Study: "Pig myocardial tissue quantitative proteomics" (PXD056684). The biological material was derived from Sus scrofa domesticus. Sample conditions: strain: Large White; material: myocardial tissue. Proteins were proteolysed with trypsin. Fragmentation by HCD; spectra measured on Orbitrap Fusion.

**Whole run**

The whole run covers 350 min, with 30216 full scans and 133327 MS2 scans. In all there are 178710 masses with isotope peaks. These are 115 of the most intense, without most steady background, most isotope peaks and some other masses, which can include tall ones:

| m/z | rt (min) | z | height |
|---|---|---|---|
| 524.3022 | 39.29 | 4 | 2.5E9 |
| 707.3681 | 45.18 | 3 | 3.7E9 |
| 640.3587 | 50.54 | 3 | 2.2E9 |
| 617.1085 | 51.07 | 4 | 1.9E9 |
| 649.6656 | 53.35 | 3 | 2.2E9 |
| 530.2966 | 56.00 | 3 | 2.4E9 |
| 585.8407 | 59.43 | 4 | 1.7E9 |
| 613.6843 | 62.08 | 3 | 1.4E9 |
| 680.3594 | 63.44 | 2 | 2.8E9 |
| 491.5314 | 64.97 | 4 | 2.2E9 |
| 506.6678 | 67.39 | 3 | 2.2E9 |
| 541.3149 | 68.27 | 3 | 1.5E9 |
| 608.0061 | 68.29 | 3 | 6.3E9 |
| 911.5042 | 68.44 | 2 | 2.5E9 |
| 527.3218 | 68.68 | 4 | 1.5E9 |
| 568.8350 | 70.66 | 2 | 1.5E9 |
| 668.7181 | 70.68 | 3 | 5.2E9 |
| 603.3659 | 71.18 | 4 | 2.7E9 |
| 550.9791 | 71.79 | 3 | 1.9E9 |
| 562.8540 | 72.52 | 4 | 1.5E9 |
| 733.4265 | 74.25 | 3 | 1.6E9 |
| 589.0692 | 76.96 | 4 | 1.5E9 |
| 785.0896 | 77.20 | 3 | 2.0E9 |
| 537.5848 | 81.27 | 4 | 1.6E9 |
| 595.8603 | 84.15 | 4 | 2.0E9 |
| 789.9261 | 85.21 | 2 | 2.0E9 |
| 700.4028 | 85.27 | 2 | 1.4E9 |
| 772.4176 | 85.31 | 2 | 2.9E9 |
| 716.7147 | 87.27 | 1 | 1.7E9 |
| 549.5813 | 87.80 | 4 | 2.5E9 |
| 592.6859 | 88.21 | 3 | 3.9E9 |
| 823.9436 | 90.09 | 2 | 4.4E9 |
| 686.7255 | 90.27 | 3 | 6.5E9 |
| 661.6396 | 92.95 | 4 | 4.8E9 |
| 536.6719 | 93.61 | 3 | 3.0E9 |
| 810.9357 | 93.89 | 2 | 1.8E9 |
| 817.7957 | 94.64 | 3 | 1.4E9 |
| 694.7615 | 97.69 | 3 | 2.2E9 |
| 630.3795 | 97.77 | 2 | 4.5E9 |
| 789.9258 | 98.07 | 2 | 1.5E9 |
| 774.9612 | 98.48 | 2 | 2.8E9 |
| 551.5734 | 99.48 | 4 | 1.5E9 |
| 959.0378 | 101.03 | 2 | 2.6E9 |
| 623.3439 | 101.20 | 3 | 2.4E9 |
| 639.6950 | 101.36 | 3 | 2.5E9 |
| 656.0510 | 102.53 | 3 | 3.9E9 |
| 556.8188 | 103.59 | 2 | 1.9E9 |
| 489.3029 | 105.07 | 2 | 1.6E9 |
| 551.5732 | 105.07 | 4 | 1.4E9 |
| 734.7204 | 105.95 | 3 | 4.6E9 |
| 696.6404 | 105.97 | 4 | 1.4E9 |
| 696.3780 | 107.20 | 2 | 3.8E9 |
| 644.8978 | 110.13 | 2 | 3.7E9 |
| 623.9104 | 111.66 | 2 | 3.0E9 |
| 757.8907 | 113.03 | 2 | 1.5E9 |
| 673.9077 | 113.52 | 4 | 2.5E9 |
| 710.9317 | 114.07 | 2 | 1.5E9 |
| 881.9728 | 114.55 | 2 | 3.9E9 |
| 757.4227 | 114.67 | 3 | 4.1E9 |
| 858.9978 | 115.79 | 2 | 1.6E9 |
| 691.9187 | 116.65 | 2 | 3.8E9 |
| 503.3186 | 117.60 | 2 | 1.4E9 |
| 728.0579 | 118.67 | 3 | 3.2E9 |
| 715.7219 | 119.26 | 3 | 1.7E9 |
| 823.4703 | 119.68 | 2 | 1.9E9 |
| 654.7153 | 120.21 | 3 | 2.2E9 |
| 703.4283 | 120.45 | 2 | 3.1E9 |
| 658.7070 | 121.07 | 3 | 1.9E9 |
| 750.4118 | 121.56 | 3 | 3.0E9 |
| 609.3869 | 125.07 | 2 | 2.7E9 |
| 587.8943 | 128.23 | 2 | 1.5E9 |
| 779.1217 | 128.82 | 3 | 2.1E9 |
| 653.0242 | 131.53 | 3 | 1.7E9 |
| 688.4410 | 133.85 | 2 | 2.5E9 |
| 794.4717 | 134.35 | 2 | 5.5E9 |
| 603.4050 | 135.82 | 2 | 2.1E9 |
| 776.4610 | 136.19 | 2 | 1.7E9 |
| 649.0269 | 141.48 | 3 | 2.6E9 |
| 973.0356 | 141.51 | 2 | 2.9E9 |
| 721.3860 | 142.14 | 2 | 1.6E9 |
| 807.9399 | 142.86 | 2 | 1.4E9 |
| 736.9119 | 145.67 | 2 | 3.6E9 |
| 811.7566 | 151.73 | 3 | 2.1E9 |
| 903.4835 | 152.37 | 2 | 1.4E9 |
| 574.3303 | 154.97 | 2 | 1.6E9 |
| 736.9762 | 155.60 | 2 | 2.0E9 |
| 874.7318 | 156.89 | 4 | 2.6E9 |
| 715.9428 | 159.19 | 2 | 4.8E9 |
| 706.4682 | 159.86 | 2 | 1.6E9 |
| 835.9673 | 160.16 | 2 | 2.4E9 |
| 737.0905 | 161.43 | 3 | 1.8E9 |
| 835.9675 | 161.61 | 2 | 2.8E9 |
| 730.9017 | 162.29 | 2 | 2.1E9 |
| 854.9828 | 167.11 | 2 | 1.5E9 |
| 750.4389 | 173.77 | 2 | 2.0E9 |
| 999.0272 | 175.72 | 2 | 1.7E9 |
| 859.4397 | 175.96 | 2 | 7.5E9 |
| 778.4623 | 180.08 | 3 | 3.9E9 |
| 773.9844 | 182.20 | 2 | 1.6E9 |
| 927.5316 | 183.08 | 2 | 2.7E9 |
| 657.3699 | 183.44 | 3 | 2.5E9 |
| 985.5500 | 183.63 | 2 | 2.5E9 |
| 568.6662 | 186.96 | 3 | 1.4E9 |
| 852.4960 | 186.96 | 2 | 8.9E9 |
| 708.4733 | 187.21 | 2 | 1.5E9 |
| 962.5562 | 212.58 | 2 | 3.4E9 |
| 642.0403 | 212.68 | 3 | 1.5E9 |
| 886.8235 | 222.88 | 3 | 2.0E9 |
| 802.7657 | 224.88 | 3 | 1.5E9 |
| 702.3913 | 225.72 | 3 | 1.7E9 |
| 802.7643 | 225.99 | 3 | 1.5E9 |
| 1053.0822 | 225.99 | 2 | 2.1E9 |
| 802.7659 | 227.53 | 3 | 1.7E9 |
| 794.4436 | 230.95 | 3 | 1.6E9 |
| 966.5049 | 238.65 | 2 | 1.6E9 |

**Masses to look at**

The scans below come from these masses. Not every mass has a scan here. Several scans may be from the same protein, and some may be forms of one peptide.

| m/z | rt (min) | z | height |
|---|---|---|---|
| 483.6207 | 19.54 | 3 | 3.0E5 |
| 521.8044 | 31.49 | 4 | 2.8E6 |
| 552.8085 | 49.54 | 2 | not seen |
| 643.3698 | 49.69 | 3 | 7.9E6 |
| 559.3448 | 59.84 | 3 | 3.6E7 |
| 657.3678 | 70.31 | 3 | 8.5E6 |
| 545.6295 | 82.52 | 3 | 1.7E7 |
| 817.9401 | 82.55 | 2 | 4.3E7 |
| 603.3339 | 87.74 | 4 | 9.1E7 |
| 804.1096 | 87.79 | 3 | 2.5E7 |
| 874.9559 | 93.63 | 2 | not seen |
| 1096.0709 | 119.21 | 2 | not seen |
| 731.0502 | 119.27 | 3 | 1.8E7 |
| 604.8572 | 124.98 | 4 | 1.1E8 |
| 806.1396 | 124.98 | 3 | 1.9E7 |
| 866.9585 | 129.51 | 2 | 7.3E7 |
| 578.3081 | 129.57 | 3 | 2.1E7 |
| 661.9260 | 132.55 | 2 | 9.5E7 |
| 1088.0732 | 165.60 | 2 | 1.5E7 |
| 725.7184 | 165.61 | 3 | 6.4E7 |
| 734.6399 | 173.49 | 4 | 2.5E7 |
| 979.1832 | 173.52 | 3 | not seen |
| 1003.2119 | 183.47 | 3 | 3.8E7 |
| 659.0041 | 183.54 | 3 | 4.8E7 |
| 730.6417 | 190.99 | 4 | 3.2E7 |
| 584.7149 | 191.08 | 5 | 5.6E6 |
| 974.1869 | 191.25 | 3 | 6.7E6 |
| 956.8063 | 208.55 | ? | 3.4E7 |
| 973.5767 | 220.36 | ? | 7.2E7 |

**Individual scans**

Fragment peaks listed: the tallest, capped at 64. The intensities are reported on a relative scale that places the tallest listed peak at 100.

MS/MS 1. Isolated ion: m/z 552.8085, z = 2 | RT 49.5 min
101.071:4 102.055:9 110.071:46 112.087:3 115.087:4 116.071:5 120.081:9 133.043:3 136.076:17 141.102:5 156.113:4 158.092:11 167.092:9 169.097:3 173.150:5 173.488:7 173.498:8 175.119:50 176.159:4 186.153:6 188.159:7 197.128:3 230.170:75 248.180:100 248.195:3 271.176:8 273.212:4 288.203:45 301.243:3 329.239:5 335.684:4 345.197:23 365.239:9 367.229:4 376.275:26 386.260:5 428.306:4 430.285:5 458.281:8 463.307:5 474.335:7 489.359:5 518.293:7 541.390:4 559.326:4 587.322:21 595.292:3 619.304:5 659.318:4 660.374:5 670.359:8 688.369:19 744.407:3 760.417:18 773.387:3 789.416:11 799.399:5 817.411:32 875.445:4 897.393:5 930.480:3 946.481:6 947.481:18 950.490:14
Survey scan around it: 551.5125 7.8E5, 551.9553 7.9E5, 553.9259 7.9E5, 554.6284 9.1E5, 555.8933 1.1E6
Best match: [+229.1629]-DLETEIR, 99%
Fragment annotation:
102.06  imm. E
112.09  imm. R-NH3
158.09  y1-NH3
175.12  y1
230.17  cleaved tag
271.18  y2-NH3
288.20  y2
345.20  b1
430.29  a2
458.28  b2
518.29  y4
559.33  a3
587.32  b3
660.37  a4
670.36  b4-H2O
688.37  b4
760.42  y6
789.42  a5
799.40  b5-H2O
817.41  b5

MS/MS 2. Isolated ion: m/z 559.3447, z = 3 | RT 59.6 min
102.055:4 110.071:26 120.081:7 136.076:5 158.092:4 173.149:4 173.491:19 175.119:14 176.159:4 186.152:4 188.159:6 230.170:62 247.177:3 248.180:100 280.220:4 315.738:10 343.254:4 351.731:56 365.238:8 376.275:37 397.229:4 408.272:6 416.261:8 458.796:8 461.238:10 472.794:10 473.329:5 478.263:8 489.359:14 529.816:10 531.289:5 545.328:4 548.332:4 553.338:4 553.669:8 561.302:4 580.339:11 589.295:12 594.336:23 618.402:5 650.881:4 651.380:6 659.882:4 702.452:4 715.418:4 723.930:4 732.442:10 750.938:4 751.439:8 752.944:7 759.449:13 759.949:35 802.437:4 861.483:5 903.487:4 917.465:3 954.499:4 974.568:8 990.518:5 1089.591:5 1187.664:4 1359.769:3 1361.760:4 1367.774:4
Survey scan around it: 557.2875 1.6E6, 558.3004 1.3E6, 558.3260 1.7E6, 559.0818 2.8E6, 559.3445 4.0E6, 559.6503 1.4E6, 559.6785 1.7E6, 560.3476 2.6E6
Best match: [+229.1629]-K[+229.1629]DLENEIK[+229.1629], 99%
Fragment annotation:
102.06  imm. E
230.17  cleaved tag
351.73  b2^2
376.28  y1
408.27  b3^2
472.79  b4^2
489.36  y2
529.82  b5^2
553.34  precursor-H2O^3
553.67  precursor-NH3^3
594.34  b6^2
618.40  y3
650.88  b7^2
651.38  b7^2 13C
702.45  b2
715.42  y4-NH3
732.44  y4
861.48  y5
974.57  y6
1089.59  y7
1187.66  b6

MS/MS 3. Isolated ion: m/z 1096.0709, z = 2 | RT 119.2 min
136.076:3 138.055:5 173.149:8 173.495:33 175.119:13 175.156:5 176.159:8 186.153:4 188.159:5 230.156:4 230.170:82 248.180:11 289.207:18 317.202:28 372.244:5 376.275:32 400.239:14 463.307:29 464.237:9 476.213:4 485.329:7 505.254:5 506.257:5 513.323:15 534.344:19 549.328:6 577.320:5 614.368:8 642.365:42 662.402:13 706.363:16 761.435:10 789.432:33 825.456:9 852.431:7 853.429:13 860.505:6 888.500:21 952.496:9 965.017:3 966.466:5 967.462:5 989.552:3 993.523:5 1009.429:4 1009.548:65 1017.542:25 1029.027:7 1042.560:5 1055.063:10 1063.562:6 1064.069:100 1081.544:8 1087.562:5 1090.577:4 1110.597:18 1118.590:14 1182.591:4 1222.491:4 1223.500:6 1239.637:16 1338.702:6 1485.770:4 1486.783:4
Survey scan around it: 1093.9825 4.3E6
Best match: [+229.1629]-SM[+15.9949]LEFVETPSYQASK[+229.1629], 99%
Fragment annotation:
136.08  imm. Y
230.17  cleaved tag
289.21  a1
317.20  b1
376.28  y1
400.24  b2-CH4SO
463.31  y2
464.24  b2
476.21  internal PSYQ
513.32  b3-CH4SO
534.34  y3
549.33  a3
577.32  b3
642.37  b4-CH4SO
662.40  y4
706.36  b4
789.43  b5-CH4SO
853.43  b5
888.50  b6-CH4SO
952.50  b6
1009.55  y7
1017.54  b7-CH4SO
1064.07  precursor-CH4SO^2
1081.54  b7
1087.56  precursor-NH3^2
1110.60  y8
1118.59  b8-CH4SO
1182.59  b8
1239.64  y9
1338.70  y10
1485.77  y11
1486.78  y11 13C

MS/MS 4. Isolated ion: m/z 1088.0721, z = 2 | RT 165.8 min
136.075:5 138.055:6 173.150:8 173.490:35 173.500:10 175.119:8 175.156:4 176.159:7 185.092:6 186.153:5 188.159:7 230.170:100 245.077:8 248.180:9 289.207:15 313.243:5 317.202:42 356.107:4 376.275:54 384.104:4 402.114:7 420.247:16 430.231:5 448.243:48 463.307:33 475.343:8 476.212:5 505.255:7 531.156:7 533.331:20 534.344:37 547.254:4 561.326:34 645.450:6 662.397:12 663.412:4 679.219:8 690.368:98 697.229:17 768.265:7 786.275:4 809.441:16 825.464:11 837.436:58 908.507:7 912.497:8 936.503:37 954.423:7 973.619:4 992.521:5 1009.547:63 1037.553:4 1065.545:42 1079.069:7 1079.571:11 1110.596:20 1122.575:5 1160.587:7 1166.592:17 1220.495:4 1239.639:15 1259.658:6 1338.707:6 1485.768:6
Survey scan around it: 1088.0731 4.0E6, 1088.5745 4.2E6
Against scan 3, this peptide measures about 16.00 Da lighter. The peaks in common include scan 3's y2, y3, y4, y7, y8, y9, y10 and y11. Moved by the same mass: scan 3's b2 to 448.24, b3 to 561.33, b4 to 690.37, b5 to 837.44, b6 to 936.50.
Best match: [+229.1629]-SMLEFVETPSYQASK[+229.1629], 99%
Fragment annotation:
136.08  imm. Y
185.09  internal PS
230.17  cleaved tag
289.21  a1
317.20  b1
376.28  y1
420.25  a2
430.23  b2-H2O
448.24  b2
463.31  y2
476.21  internal PSYQ
533.33  a3
534.34  y3
561.33  b3
662.40  y4
690.37  b4
809.44  a5
825.46  y5
837.44  b5
908.51  a6
912.50  y6
936.50  b6
992.52  y7-NH3
1009.55  y7
1037.55  a7
1065.55  b7
1079.07  precursor-H2O^2
1079.57  precursor-H2O^2 13C
1110.60  y8
1166.59  b8
1239.64  y9
1338.71  y10
1485.77  y11

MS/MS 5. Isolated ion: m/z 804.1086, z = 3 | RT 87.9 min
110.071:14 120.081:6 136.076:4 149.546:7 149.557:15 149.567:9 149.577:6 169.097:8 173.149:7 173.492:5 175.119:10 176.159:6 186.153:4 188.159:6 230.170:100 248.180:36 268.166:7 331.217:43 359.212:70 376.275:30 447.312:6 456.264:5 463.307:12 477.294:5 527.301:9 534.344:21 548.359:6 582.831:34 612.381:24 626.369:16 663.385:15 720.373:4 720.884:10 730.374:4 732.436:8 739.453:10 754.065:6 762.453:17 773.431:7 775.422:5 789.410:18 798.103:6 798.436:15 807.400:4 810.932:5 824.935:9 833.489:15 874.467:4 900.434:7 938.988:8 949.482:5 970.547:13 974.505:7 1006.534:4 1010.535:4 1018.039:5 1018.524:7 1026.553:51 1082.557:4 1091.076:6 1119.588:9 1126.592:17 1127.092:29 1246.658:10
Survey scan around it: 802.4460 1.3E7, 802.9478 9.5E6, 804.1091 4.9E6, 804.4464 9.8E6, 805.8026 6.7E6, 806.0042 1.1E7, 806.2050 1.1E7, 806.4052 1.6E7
Best match: [+229.1629]-EPAVIGRPDFEHAVEASK[+229.1629], 99%
Fragment annotation:
110.07  imm. H
120.08  imm. F
169.10  internal PA
230.17  cleaved tag
268.17  internal PAV
331.22  a1
359.21  b1
376.28  y1
456.26  b2
463.31  y2
527.30  b3
534.34  y3
582.83  b9^2
626.37  b4
663.39  y4
720.88  b11^2
739.45  b5
762.45  y5
789.41  b12^2
798.10  precursor-H2O^3
798.44  precursor-NH3^3
824.94  b13^2
833.49  y6
874.47  b14^2
938.99  b15^2
970.55  y7
974.51  b16^2
1026.55  y17^2
1082.56  y8-NH3
1246.66  y9

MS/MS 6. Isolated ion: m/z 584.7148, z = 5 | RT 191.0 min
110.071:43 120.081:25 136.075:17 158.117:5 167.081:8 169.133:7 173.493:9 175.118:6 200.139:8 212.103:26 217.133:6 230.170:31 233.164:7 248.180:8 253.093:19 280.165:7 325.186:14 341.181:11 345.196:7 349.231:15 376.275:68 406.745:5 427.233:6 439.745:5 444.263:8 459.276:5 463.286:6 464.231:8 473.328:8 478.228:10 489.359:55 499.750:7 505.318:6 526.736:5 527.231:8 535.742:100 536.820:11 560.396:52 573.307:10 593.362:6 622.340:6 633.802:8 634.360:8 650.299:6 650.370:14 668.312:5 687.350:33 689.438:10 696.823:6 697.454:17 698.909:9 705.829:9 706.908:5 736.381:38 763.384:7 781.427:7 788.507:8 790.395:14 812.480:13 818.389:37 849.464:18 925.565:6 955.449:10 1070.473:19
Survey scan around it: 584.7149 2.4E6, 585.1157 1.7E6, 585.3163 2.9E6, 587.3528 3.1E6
Best match: [+229.1629]-DVENMHDPVSGLPNLFLDHALK[+229.1629], 99%
Fragment annotation:
110.07  imm. H
120.08  imm. F
212.10  internal PN
230.17  cleaved tag
253.09  internal HD
325.19  internal LPN
341.18  internal PVSG
345.20  b1
349.23  y4^2
376.28  y1
406.75  y5^2
444.26  b2
463.29  y6^2
478.23  b6^2
489.36  y2
526.74  b7-H2O^2
527.23  b7-NH3^2
535.74  b7^2
536.82  y7^2
560.40  y3
573.31  b3
593.36  y8^2
633.80  b9^2
668.31  b10-H2O^2
687.35  b4
696.82  b11-H2O^2
697.45  y4
698.91  y10^2
705.83  b11^2
790.40  a5
812.48  y5
818.39  b5
925.57  y6
955.45  b6
1070.47  b7

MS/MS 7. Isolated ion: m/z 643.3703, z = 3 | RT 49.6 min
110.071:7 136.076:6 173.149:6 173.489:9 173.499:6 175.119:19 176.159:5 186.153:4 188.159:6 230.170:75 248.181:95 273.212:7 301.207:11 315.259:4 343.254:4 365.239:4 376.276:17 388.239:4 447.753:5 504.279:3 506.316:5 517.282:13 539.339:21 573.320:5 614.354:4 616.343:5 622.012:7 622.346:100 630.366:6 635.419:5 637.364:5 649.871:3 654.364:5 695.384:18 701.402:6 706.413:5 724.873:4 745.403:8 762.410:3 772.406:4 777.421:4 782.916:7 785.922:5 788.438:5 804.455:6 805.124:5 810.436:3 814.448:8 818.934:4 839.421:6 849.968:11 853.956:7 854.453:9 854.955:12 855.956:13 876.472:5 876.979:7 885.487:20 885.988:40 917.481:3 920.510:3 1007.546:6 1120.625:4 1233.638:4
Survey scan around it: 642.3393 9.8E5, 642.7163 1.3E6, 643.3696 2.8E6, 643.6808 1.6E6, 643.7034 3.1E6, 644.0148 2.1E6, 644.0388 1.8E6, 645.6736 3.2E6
Best match: [+229.1629]-ASEIASEK[+229.1629]DYK[+229.1629], 99%
Fragment annotation:
136.08  imm. Y
230.17  cleaved tag
273.21  a1
301.21  b1
376.28  y1
388.24  b2
506.32  y4^2
517.28  b3
539.34  y2
614.35  y6^2
630.37  b4
637.36  precursor-H2O^3
649.87  y7^2
654.36  y3
695.38  b9^2
701.40  b5
706.41  y8^2
788.44  b6
814.45  y10^2
917.48  b7

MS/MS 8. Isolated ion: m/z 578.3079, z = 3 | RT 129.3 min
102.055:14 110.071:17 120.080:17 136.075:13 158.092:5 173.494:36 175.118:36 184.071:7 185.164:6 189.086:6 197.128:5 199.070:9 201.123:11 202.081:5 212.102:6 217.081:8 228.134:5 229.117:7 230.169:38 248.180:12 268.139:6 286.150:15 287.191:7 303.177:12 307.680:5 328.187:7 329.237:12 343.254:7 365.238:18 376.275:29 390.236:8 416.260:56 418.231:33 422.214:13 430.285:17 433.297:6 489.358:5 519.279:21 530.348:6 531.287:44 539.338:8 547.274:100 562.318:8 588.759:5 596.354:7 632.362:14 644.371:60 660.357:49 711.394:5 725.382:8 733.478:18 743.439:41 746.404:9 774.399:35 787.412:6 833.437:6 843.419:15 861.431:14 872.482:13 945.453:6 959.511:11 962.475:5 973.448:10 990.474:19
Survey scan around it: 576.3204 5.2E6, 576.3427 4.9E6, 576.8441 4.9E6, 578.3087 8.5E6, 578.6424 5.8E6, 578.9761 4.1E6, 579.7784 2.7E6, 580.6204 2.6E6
Best match: [+229.1629]-GMELNSEVLDIQR, 99%
Fragment annotation:
102.06  imm. E
158.09  y1-NH3
175.12  y1
184.07  internal NS-H2O
189.09  internal SE-CO
199.07  internal SE-H2O
201.12  internal EV-CO
202.08  internal NS
217.08  internal SE
228.13  internal LN
229.12  internal EV
230.17  cleaved tag
286.15  y2-NH3
287.19  b1
303.18  y2
328.19  internal VLD
390.24  a2
416.26  y3
418.23  b2
519.28  a3
531.29  y4
547.27  b3
632.36  a4
644.37  y5
660.36  b4
743.44  y6
746.40  a5
774.40  b5
833.44  a6
843.42  b6-H2O
861.43  b6
872.48  y7
959.51  y8
962.48  a7
973.45  b7-NH3
990.47  b7

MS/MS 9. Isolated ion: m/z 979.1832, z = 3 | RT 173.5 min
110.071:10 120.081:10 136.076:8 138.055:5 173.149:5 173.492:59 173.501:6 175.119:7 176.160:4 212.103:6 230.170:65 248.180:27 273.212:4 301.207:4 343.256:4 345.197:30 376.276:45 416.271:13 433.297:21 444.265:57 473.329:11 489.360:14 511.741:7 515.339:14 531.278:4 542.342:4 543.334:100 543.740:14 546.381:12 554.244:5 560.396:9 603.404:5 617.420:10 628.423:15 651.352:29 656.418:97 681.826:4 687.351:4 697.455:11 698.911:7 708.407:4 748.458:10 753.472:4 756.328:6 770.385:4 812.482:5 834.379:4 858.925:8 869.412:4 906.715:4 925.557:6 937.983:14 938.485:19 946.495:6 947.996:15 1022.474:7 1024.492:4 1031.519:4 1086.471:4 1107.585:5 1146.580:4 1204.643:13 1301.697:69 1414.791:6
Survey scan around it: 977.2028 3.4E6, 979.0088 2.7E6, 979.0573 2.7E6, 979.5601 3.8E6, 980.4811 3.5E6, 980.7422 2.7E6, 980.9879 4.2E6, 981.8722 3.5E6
Against scan 6, the neutral mass is about 15.99 Da heavier. Recurring here: that scan's b2, b4, y1, y2, y3, y4, y5 and y10^2. Moved by the same mass, divided by the ion's charge: that scan's b5 to 834.38, b7 to 1086.47, b7^2 to 543.74.
Best match: [+229.1629]-DVENM[+15.9949]HDPVSGLPNLFLDHALK[+229.1629], 99%
Fragment annotation:
110.07  imm. H
120.08  imm. F
230.17  cleaved tag
345.20  b1
376.28  y1
416.27  a2
444.27  b2
489.36  y2
543.74  b7^2
560.40  y3
687.35  b4
697.46  y4
698.91  y10^2
770.39  b5-CH4SO
812.48  y5
834.38  b5
1022.47  b7-CH4SO
1086.47  b7
Another precursor seems to contribute: [+229.1629]-DVVLPPETEMALGK[+229.1629] (2+, m/z 979.06): y2 433.30, b3 543.33, y3 546.38, y4 617.42, b4 656.42, y5 748.46, b5 753.47, y8 1107.59, y9 1204.64, y10 1301.70

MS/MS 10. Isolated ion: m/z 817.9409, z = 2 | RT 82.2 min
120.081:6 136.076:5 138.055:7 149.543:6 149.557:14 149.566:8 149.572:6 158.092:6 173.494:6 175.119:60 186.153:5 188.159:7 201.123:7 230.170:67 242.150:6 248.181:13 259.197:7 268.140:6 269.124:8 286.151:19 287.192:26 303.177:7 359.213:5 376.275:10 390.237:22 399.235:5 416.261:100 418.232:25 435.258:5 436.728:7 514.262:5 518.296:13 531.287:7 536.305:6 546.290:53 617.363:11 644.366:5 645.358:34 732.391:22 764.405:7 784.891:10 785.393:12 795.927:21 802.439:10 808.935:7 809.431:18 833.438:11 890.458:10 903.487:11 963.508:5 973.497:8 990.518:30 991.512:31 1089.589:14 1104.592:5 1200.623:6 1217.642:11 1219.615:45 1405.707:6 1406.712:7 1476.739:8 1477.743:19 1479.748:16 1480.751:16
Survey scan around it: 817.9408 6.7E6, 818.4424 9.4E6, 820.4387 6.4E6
Best match: [+229.1629]-GMQVSTGTLDIQR, 99%
Fragment annotation:
158.09  y1-NH3
175.12  y1
230.17  cleaved tag
242.15  internal IQ
259.20  a1
286.15  y2-NH3
287.19  b1
303.18  y2
390.24  a2
399.24  y3-NH3
416.26  y3
418.23  b2
514.26  y4-NH3
518.30  a3
531.29  y4
546.29  b3
617.36  a4
644.37  y5
645.36  b4
732.39  b5
802.44  y7
808.94  precursor-H2O^2
809.43  precursor-NH3^2
833.44  b6
890.46  b7
903.49  y8
963.51  a8
973.50  b8-H2O
990.52  y9
991.51  b8
1089.59  y10
1104.59  b9
1200.62  y11-NH3
1217.64  y11
1219.62  b10

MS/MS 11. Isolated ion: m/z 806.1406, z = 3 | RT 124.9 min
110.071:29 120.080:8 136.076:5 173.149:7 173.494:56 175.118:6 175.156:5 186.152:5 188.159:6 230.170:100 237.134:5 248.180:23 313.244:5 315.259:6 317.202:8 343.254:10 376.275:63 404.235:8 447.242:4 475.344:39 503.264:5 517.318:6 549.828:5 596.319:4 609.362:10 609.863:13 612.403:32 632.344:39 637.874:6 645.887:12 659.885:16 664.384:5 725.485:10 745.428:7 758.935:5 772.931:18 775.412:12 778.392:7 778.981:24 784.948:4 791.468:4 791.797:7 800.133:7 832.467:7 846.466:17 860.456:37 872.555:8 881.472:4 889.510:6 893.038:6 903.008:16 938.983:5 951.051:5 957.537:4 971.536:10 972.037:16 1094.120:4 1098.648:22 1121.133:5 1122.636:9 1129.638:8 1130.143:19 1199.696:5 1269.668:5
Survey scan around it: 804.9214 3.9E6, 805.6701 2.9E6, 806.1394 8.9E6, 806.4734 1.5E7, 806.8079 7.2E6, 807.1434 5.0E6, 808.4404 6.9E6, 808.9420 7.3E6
Best match: [+229.1629]-SSLDLDK[+229.1629]TPEFLHVK[+229.1629], 99%
Fragment annotation:
110.07  imm. H
120.08  imm. F
230.17  cleaved tag
237.13  internal HV
317.20  b1
376.28  y1
404.24  b2
475.34  y2
517.32  b3
549.83  y7^2
609.36  b7^2
609.86  b7^2 13C
612.40  y3
632.34  b4
659.89  b8^2
725.49  y4
745.43  b5
772.93  b10^2
778.98  y9^2
800.13  precursor-H2O^3
832.47  a6
846.47  b11^2
860.46  b6
872.56  y5
893.04  y11^2
903.01  b12^2
971.54  b13^2
972.04  b13^2 13C
1098.65  y7
1199.70  y8

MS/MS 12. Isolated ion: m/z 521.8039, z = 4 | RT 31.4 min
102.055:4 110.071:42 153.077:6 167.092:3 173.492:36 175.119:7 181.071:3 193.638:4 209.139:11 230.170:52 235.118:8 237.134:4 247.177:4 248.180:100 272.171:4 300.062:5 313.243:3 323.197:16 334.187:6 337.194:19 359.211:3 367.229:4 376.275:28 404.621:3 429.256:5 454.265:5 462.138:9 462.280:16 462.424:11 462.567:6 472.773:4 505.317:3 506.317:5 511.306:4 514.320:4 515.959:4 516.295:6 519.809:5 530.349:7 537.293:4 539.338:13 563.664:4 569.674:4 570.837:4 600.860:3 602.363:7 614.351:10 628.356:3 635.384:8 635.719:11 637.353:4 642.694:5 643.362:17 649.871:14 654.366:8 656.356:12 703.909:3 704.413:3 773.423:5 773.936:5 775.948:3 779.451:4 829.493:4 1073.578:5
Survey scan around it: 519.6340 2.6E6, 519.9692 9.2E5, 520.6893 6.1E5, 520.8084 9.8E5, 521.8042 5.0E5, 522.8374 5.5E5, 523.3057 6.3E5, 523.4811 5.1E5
Against scan 7, this peptide measures about 156.10 Da heavier. Recurring here: that scan's y1, y2, y3, y4^2, y6^2 and y7^2. Moved by the same mass: that scan's b7 to 1073.58 (b8 here).
Best match: [+229.1629]-RASEIASEK[+229.1629]DYK[+229.1629], 99%
Fragment annotation:
102.06  imm. E
193.64  b1^2
230.17  cleaved tag
337.19  b4^2
376.28  y1
429.26  b6^2
472.77  b7^2
506.32  y4^2
515.96  b10^3
516.30  b10^3 13C
537.29  b8^2
539.34  y2
570.84  y5^2
614.35  y6^2
649.87  y7^2
654.37  y3
656.36  b4-NH3
1073.58  b8

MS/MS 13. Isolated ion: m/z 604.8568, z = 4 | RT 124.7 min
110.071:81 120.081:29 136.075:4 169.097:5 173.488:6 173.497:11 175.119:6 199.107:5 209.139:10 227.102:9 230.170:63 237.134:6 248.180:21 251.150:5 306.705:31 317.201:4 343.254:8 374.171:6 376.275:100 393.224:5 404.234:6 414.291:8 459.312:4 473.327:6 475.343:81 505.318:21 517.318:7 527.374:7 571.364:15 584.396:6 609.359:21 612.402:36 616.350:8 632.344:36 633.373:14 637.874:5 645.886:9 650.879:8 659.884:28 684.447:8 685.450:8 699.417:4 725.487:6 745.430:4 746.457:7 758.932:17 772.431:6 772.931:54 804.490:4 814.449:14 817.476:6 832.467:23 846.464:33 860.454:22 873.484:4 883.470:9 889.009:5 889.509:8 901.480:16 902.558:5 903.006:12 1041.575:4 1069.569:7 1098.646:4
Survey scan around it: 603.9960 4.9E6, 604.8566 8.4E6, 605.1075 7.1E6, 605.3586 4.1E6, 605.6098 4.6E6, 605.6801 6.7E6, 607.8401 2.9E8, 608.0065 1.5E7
The same neutral mass as scan 11, in a different charge state and at about the same time. Recurring here: that scan's b10^2, b11^2, b12^2, y1, y2, y3, y4 and y7.
Best match: [+229.1629]-SSLDLDK[+229.1629]TPEFLHVK[+229.1629], 99%
Fragment annotation:
110.07  imm. H
120.08  imm. F
199.11  internal TP
209.14  internal HV-CO
227.10  internal PE
230.17  cleaved tag
237.13  internal HV
251.15  internal LH
306.71  y3^2
317.20  b1
374.17  internal PEF
376.28  y1
404.23  b2
459.31  internal K[+229.1629]T
475.34  y2
517.32  b3
609.36  b7^2
612.40  y3
632.34  b4
650.88  b8-H2O^2
659.88  b8^2
725.49  y4
745.43  b5
772.93  b10^2
846.46  b11^2
860.45  b6
903.01  b12^2
1098.65  y7

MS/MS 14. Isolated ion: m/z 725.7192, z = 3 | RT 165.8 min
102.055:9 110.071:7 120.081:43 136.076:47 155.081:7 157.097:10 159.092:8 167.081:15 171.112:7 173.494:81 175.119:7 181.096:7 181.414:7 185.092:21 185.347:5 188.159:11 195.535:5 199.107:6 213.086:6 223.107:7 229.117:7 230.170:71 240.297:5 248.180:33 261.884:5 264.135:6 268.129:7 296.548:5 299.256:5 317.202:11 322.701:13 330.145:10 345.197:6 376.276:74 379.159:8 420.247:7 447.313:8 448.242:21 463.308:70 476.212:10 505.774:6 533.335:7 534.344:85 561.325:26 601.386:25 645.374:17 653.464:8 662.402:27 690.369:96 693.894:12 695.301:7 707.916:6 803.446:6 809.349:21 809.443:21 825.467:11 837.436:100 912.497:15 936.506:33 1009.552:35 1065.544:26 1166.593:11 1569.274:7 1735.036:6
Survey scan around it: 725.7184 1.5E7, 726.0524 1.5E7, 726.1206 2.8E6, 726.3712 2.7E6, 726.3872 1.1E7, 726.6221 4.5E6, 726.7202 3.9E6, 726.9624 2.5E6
Same neutral mass as scan 4, at another charge and at about the same time. Shared peaks include that scan's b8, y1, y2, y3, y4, y5, y6 and y7.
Best match: [+229.1629]-SMLEFVETPSYQASK[+229.1629], 99%
Fragment annotation:
102.06  imm. E
120.08  imm. F
136.08  imm. Y
157.10  internal PS-CO
167.08  internal PS-H2O
171.11  internal TP-CO
181.10  internal TP-H2O
185.09  internal PS
199.11  internal TP
229.12  internal VE
230.17  cleaved tag
317.20  b1
322.70  y4-H2O^2
376.28  y1
379.16  internal SYQ
420.25  a2
448.24  b2
463.31  y2
476.21  internal PSYQ
533.34  a3
534.34  y3
561.33  b3
645.37  y4-NH3
662.40  y4
690.37  b4
809.44  a5
825.47  y5
837.44  b5
912.50  y6
936.51  b6
1009.55  y7
1065.54  b7
1166.59  b8

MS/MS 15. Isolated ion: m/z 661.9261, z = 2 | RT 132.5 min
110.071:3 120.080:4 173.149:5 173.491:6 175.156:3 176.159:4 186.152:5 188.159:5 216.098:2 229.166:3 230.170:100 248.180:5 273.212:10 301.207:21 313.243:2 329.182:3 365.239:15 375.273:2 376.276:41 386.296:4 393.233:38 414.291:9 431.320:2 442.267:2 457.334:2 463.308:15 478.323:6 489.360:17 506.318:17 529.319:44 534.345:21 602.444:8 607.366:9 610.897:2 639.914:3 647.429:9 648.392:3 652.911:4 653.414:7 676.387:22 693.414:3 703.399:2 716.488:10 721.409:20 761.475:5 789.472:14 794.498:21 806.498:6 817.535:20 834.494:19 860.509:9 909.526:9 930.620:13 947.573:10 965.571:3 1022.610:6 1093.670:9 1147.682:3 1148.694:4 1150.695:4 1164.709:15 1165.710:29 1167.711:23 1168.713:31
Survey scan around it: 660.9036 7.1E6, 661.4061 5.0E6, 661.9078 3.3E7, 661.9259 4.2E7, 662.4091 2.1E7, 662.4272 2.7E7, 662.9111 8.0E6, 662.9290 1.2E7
Best match: [+229.1629]-YITNLLK[+229.1629], 98%
Fragment annotation:
230.17  cleaved tag
329.18  internal ITN
365.24  a1
376.28  y1
393.23  b1
442.27  internal ITNL
478.32  a2
489.36  y2
506.32  b2
602.44  y3
607.37  b3
653.41  precursor-NH3^2
693.41  a4
703.40  b4-H2O
716.49  y4
721.41  b4
806.50  a5
817.54  y5
834.49  b5
930.62  y6
947.57  b6
Another precursor seems to contribute: [+229.1629]-ALDFIASK[+229.1629] (2+, m/z 661.91): b2 414.29, y2 463.31, b3 529.32, y3 534.35, y4 647.43, b4 676.39, b5 789.47, y5 794.50, b6 860.51, y6 909.53, y7 1022.61

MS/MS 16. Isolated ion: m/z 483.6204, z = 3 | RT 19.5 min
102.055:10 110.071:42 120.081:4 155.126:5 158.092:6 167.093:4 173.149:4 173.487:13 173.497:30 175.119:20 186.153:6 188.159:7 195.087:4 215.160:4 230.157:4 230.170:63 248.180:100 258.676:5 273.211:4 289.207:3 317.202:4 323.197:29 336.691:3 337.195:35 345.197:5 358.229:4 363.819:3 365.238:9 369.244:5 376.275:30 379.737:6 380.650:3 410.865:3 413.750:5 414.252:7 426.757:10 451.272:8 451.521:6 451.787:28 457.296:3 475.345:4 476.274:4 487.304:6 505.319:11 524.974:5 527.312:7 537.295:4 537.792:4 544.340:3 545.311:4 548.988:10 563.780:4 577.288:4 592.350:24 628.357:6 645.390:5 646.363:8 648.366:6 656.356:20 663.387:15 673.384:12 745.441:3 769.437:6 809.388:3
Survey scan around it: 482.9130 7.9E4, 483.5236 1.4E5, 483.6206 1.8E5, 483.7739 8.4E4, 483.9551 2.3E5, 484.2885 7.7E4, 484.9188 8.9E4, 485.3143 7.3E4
Compared with scan 12, the neutral mass is about 635.35 Da lighter. Shared peaks include scan 12's b4^2, b8^2 and y1.
Best match: [+229.1629]-RASEIASEK[+229.1629], 99%
Fragment annotation:
102.06  imm. E
230.17  cleaved tag
337.20  b4^2
376.28  y1
379.74  y5-H2O^2
487.30  y2-H2O
505.32  y2
527.31  b3-NH3
537.30  b8^2
537.79  b8^2 13C
544.34  b3
592.35  y3
645.39  a4
646.36  y4-NH3
656.36  b4-NH3
663.39  y4
673.38  b4
769.44  b5-NH3

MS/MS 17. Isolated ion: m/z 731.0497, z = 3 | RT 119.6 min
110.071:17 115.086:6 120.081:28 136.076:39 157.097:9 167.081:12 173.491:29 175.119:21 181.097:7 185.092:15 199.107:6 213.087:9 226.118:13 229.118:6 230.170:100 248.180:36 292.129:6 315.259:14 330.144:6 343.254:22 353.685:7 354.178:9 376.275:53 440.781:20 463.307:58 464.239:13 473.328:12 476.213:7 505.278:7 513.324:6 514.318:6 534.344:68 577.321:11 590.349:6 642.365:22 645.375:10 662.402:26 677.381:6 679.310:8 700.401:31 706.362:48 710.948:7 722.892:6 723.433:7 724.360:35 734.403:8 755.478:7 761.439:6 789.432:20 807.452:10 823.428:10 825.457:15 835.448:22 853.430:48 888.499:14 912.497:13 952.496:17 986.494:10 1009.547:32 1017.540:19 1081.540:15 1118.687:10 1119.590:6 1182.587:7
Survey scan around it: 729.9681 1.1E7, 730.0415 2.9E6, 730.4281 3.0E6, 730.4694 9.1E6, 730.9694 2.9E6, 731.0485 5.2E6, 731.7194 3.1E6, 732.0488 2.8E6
The same neutral mass as scan 3, in a different charge state and at about the same time. Shared peaks include that scan's b6, b7, b8, y1, y2, y3, y4 and y7.
Best match: [+229.1629]-SM[+15.9949]LEFVETPSYQASK[+229.1629], 99%
Fragment annotation:
120.08  imm. F
136.08  imm. Y
157.10  internal PS-CO
167.08  internal PS-H2O
181.10  internal TP-H2O
185.09  internal PS
199.11  internal TP
229.12  internal VE
230.17  cleaved tag
292.13  internal YQ
376.28  y1
463.31  y2
464.24  b2
476.21  internal PSYQ
505.28  y7^2
513.32  b3-CH4SO
534.34  y3
577.32  b3
642.37  b4-CH4SO
645.38  y4-NH3
662.40  y4
706.36  b4
789.43  b5-CH4SO
807.45  y5-H2O
825.46  y5
853.43  b5
888.50  b6-CH4SO
912.50  y6
952.50  b6
1009.55  y7
1017.54  b7-CH4SO
1081.54  b7
1182.59  b8

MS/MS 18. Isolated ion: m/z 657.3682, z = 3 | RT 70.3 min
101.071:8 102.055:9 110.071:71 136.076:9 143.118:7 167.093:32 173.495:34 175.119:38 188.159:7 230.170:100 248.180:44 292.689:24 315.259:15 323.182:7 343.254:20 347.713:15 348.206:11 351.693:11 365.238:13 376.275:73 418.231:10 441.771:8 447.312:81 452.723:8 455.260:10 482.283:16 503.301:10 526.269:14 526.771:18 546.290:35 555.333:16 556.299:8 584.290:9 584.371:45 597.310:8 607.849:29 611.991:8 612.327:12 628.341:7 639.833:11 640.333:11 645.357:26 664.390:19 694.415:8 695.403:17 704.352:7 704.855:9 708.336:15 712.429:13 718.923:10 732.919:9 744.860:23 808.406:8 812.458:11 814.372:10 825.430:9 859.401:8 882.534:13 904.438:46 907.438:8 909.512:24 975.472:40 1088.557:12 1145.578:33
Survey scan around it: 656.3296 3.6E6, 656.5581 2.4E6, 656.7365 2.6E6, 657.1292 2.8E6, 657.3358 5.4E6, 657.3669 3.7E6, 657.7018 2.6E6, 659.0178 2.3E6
Best match: [+229.1629]-GMQVGSDALGIQHAK[+229.1629], 99%
Fragment annotation:
101.07  imm. Q
110.07  imm. H
230.17  cleaved tag
292.69  y3^2
348.21  y4-NH3^2
376.28  y1
418.23  b2
441.77  y6^2
447.31  y2
546.29  b3
584.37  y3
645.36  b4
694.42  y4-H2O
695.40  y4-NH3
712.43  y4
882.53  y6
904.44  b7
975.47  b8
1088.56  b9
1145.58  b10

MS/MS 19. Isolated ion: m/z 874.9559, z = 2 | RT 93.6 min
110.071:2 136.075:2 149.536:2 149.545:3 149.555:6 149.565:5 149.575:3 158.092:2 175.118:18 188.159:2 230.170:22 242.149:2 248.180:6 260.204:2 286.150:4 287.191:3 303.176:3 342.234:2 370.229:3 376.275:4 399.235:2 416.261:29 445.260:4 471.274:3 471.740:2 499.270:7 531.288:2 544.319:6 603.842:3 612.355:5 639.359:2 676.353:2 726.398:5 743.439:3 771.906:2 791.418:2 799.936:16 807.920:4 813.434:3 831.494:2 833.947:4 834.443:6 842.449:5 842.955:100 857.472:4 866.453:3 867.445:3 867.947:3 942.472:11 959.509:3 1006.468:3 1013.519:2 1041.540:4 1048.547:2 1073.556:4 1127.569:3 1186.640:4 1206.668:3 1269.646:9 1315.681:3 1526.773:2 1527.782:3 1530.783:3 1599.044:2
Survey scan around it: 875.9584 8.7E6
Relative to scan 8, the neutral mass is about 16.00 Da heavier. Recurring here: scan 8's b1, y1, y2, y3, y4, y6 and y8. Moved by the same mass: that scan's b4 to 676.35, b7 to 1006.47.
Best match: [+229.1629]-GM[+15.9949]ELNSEVLDIQR, 99%
Fragment annotation:
158.09  y1-NH3
175.12  y1
230.17  cleaved tag
286.15  y2-NH3
287.19  b1
303.18  y2
370.23  b2-CH4SO
399.24  y3-NH3
416.26  y3
499.27  b3-CH4SO
531.29  y4
612.36  b4-CH4SO
676.35  b4
726.40  b5-CH4SO
743.44  y6
813.43  b6-CH4SO
842.96  precursor-CH4SO^2
942.47  b7-CH4SO
959.51  y8
1006.47  b7
1041.54  b8-CH4SO
1073.56  y9
1186.64  y10
1269.65  b10-CH4SO
1315.68  y11

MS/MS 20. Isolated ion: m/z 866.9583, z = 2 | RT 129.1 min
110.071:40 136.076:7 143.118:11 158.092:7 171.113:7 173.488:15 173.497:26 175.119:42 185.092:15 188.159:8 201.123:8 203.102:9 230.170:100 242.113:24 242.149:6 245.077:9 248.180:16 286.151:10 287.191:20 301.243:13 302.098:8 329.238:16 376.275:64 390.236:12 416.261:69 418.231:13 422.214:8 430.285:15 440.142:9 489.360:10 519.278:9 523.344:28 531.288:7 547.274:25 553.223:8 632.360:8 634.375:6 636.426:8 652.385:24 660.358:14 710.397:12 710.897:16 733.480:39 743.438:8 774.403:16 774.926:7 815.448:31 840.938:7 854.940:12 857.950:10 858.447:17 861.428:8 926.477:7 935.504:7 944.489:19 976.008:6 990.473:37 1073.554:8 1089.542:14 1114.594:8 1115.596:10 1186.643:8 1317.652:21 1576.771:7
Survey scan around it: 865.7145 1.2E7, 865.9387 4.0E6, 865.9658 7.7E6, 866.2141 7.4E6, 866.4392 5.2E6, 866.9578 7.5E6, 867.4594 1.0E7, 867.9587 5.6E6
Same neutral mass as scan 8, in a different charge state and at about the same time. Recurring here: that scan's b4, b5, b6, b7, y1, y3, y4 and y6.
Best match: [+229.1629]-GMELNSEVLDIQR, 99%
Fragment annotation:
158.09  y1-NH3
175.12  y1
230.17  cleaved tag
286.15  y2-NH3
287.19  b1
390.24  a2
416.26  y3
418.23  b2
519.28  a3
531.29  y4
547.27  b3
632.36  a4
660.36  b4
743.44  y6
774.40  b5
857.95  precursor-H2O^2
858.45  precursor-NH3^2
861.43  b6
990.47  b7
1073.55  y9
1089.54  b8
1186.64  y10
1317.65  b10

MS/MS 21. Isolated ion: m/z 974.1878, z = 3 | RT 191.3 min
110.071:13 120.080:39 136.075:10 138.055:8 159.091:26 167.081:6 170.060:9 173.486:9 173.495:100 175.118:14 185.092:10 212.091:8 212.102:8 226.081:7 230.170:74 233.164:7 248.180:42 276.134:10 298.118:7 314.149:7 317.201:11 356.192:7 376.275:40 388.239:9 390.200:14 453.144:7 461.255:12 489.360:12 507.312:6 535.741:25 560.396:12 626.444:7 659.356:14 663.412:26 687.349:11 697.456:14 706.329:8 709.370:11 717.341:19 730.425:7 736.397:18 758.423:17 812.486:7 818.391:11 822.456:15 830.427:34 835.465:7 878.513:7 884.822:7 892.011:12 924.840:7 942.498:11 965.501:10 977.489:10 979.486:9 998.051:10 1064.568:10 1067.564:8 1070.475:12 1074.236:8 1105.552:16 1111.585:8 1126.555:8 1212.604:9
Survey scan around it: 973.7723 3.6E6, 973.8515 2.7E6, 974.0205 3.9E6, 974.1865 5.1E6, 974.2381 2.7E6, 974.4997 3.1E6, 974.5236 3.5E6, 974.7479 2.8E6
Best match: [+229.1629]-DVENMHDPVSGLPNLFLDHALK[+229.1629] selected as M+1, 90%
Fragment annotation:
110.07  imm. H
120.08  imm. F
230.17  cleaved tag
317.20  a1
376.28  y1
489.36  y2
535.74  b7^2
560.40  y3
659.36  a4
687.35  b4
697.46  y4
812.49  y5
818.39  b5
1070.48  b7

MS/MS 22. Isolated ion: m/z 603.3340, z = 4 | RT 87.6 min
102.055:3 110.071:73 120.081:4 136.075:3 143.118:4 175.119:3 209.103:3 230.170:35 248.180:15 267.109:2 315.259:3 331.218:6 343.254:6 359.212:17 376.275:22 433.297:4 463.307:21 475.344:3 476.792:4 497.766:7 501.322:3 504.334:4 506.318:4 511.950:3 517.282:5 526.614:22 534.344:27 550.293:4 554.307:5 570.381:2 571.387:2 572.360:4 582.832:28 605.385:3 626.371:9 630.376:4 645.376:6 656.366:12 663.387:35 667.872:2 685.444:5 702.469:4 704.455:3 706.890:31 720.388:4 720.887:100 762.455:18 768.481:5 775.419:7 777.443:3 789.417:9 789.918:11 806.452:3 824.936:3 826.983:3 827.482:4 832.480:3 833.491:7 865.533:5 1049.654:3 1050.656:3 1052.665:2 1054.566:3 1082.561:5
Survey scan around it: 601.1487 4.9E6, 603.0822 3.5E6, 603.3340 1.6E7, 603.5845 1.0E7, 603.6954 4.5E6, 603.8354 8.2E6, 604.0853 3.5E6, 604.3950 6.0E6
The same neutral mass as scan 5, in a different charge state and at about the same time. Shared peaks include scan 5's b12^2, b13^2, y1, y2, y3, y4, y5 and y6.
Best match: [+229.1629]-EPAVIGRPDFEHAVEASK[+229.1629], 99%
Fragment annotation:
102.06  imm. E
110.07  imm. H
120.08  imm. F
209.10  internal HA
230.17  cleaved tag
267.11  internal EH
331.22  a1
359.21  b1
376.28  y1
463.31  y2
476.79  b7^2
526.61  b12^3
534.34  y3
582.83  b9^2
626.37  b4
645.38  y4-H2O
656.37  b10^2
663.39  y4
720.89  b11^2
762.46  y5
789.42  b12^2
789.92  b12^2 13C
824.94  b13^2
833.49  y6
1082.56  y8-NH3

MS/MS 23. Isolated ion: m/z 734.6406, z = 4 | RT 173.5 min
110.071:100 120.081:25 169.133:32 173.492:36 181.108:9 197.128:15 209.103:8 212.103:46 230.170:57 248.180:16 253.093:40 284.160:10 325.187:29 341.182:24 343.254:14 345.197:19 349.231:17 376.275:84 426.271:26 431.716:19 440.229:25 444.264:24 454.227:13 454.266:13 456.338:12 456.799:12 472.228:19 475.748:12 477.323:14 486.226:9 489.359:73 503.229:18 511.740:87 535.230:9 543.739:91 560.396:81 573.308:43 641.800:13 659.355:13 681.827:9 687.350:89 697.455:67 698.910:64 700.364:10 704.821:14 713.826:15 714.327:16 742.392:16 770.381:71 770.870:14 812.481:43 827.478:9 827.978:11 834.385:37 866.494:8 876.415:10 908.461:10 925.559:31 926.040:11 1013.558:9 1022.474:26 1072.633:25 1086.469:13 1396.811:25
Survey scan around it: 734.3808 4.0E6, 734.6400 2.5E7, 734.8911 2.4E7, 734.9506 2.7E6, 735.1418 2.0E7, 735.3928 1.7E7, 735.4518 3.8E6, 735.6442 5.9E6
Same neutral mass as scan 9, in a different charge state and at about the same time. Shared peaks include that scan's b7, b7^2, y1, y2, y3, y4, y5 and y10^2.
Best match: [+229.1629]-DVENM[+15.9949]HDPVSGLPNLFLDHALK[+229.1629], 99%
Fragment annotation:
110.07  imm. H
120.08  imm. F
169.13  internal PV-CO
181.11  internal HA-CO
197.13  internal PV
209.10  internal HA
212.10  internal PN
230.17  cleaved tag
253.09  internal HD
284.16  internal PVS
325.19  internal LPN
341.18  internal PVSG
345.20  b1
349.23  y4^2
376.28  y1
444.26  b2
454.27  internal PVSGL
486.23  b6^2
489.36  y2
535.23  b7-NH3^2
543.74  b7^2
560.40  y3
573.31  b3
641.80  b9^2
659.36  a4
687.35  b4
697.46  y4
698.91  y10^2
700.36  internal PNLFLD
704.82  b11-H2O^2
713.83  b11^2
714.33  b11^2 13C
812.48  y5
827.48  y13^2
827.98  y13^2 13C
834.39  b5
925.56  y6
1022.47  b7-CH4SO
1072.63  y7
1086.47  b7
1396.81  y10

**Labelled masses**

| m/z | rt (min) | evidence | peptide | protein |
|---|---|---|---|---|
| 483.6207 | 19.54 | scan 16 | [+229.1629]-RASEIASEK[+229.1629] | Nebulette isoform 1 (A0A480EV78) |
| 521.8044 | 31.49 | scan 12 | [+229.1629]-RASEIASEK[+229.1629]DYK[+229.1629] | Nebulette isoform 1 (A0A480EV78) |
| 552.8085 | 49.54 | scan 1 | [+229.1629]-DLETEIR | Nebulette isoform 1 (A0A480EV78) |
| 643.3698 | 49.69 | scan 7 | [+229.1629]-ASEIASEK[+229.1629]DYK[+229.1629] | Nebulette isoform 1 (A0A480EV78) |
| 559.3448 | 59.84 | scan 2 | [+229.1629]-K[+229.1629]DLENEIK[+229.1629] | Nebulette isoform 1 (A0A480EV78) |
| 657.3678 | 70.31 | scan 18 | [+229.1629]-GMQVGSDALGIQHAK[+229.1629] | Nebulette isoform 1 (A0A480EV78) |
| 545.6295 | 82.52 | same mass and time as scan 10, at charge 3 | [+229.1629]-GMQVSTGTLDIQR | Nebulette isoform 1 (A0A480EV78) |
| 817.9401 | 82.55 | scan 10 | [+229.1629]-GMQVSTGTLDIQR | Nebulette isoform 1 (A0A480EV78) |
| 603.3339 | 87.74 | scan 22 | [+229.1629]-EPAVIGRPDFEHAVEASK[+229.1629] | Nebulette isoform 1 (A0A480EV78) |
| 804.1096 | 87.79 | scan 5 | [+229.1629]-EPAVIGRPDFEHAVEASK[+229.1629] | Nebulette isoform 1 (A0A480EV78) |
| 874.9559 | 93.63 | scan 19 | [+229.1629]-GM[+15.9949]ELNSEVLDIQR | Nebulette isoform 1 (A0A480EV78) |
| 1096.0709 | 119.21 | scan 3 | [+229.1629]-SM[+15.9949]LEFVETPSYQASK[+229.1629] | Nebulette isoform 1 (A0A480EV78) |
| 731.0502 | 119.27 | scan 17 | [+229.1629]-SM[+15.9949]LEFVETPSYQASK[+229.1629] | Nebulette isoform 1 (A0A480EV78) |
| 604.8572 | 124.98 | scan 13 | [+229.1629]-SSLDLDK[+229.1629]TPEFLHVK[+229.1629] | Nebulette isoform 1 (A0A480EV78) |
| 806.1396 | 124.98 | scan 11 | [+229.1629]-SSLDLDK[+229.1629]TPEFLHVK[+229.1629] | Nebulette isoform 1 (A0A480EV78) |
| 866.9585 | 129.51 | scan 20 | [+229.1629]-GMELNSEVLDIQR | Nebulette isoform 1 (A0A480EV78) |
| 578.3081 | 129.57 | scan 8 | [+229.1629]-GMELNSEVLDIQR | Nebulette isoform 1 (A0A480EV78) |
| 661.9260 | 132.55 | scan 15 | [+229.1629]-YITNLLK[+229.1629] | Nebulette isoform 1 (A0A480EV78) |
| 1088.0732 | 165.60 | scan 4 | [+229.1629]-SMLEFVETPSYQASK[+229.1629] | Nebulette isoform 1 (A0A480EV78) |
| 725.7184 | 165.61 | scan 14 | [+229.1629]-SMLEFVETPSYQASK[+229.1629] | Nebulette isoform 1 (A0A480EV78) |
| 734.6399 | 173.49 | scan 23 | [+229.1629]-DVENM[+15.9949]HDPVSGLPNLFLDHALK[+229.1629] | Nebulette isoform 1 (A0A480EV78) |
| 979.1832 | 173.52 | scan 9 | [+229.1629]-DVENM[+15.9949]HDPVSGLPNLFLDHALK[+229.1629] | Nebulette isoform 1 (A0A480EV78) |
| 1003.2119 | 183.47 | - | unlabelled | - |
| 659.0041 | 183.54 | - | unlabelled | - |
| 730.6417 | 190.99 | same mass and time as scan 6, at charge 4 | [+229.1629]-DVENMHDPVSGLPNLFLDHALK[+229.1629] | Nebulette isoform 1 (A0A480EV78) |
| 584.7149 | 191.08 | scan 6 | [+229.1629]-DVENMHDPVSGLPNLFLDHALK[+229.1629] | Nebulette isoform 1 (A0A480EV78) |
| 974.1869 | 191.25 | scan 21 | [+229.1629]-DVENMHDPVSGLPNLFLDHALK[+229.1629] selected as M+1 | Nebulette isoform 1 (A0A480EV78) |
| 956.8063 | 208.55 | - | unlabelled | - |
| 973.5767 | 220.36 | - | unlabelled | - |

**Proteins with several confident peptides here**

- Scans 1, 2, 3, 4, 5, 6, 7, 8, 9, 10, 11, 12, 13, 14, 15, 16, 17, 18, 19, 20, 21, 22 and 23: 13 peptides of Nebulette isoform 1 (A0A480EV78). These scans cover residues 207-224, 272-293, 349-363, 386-407, 413-420, 423-435, 460-486, 488-494 and 497-509 of its 1013 residues.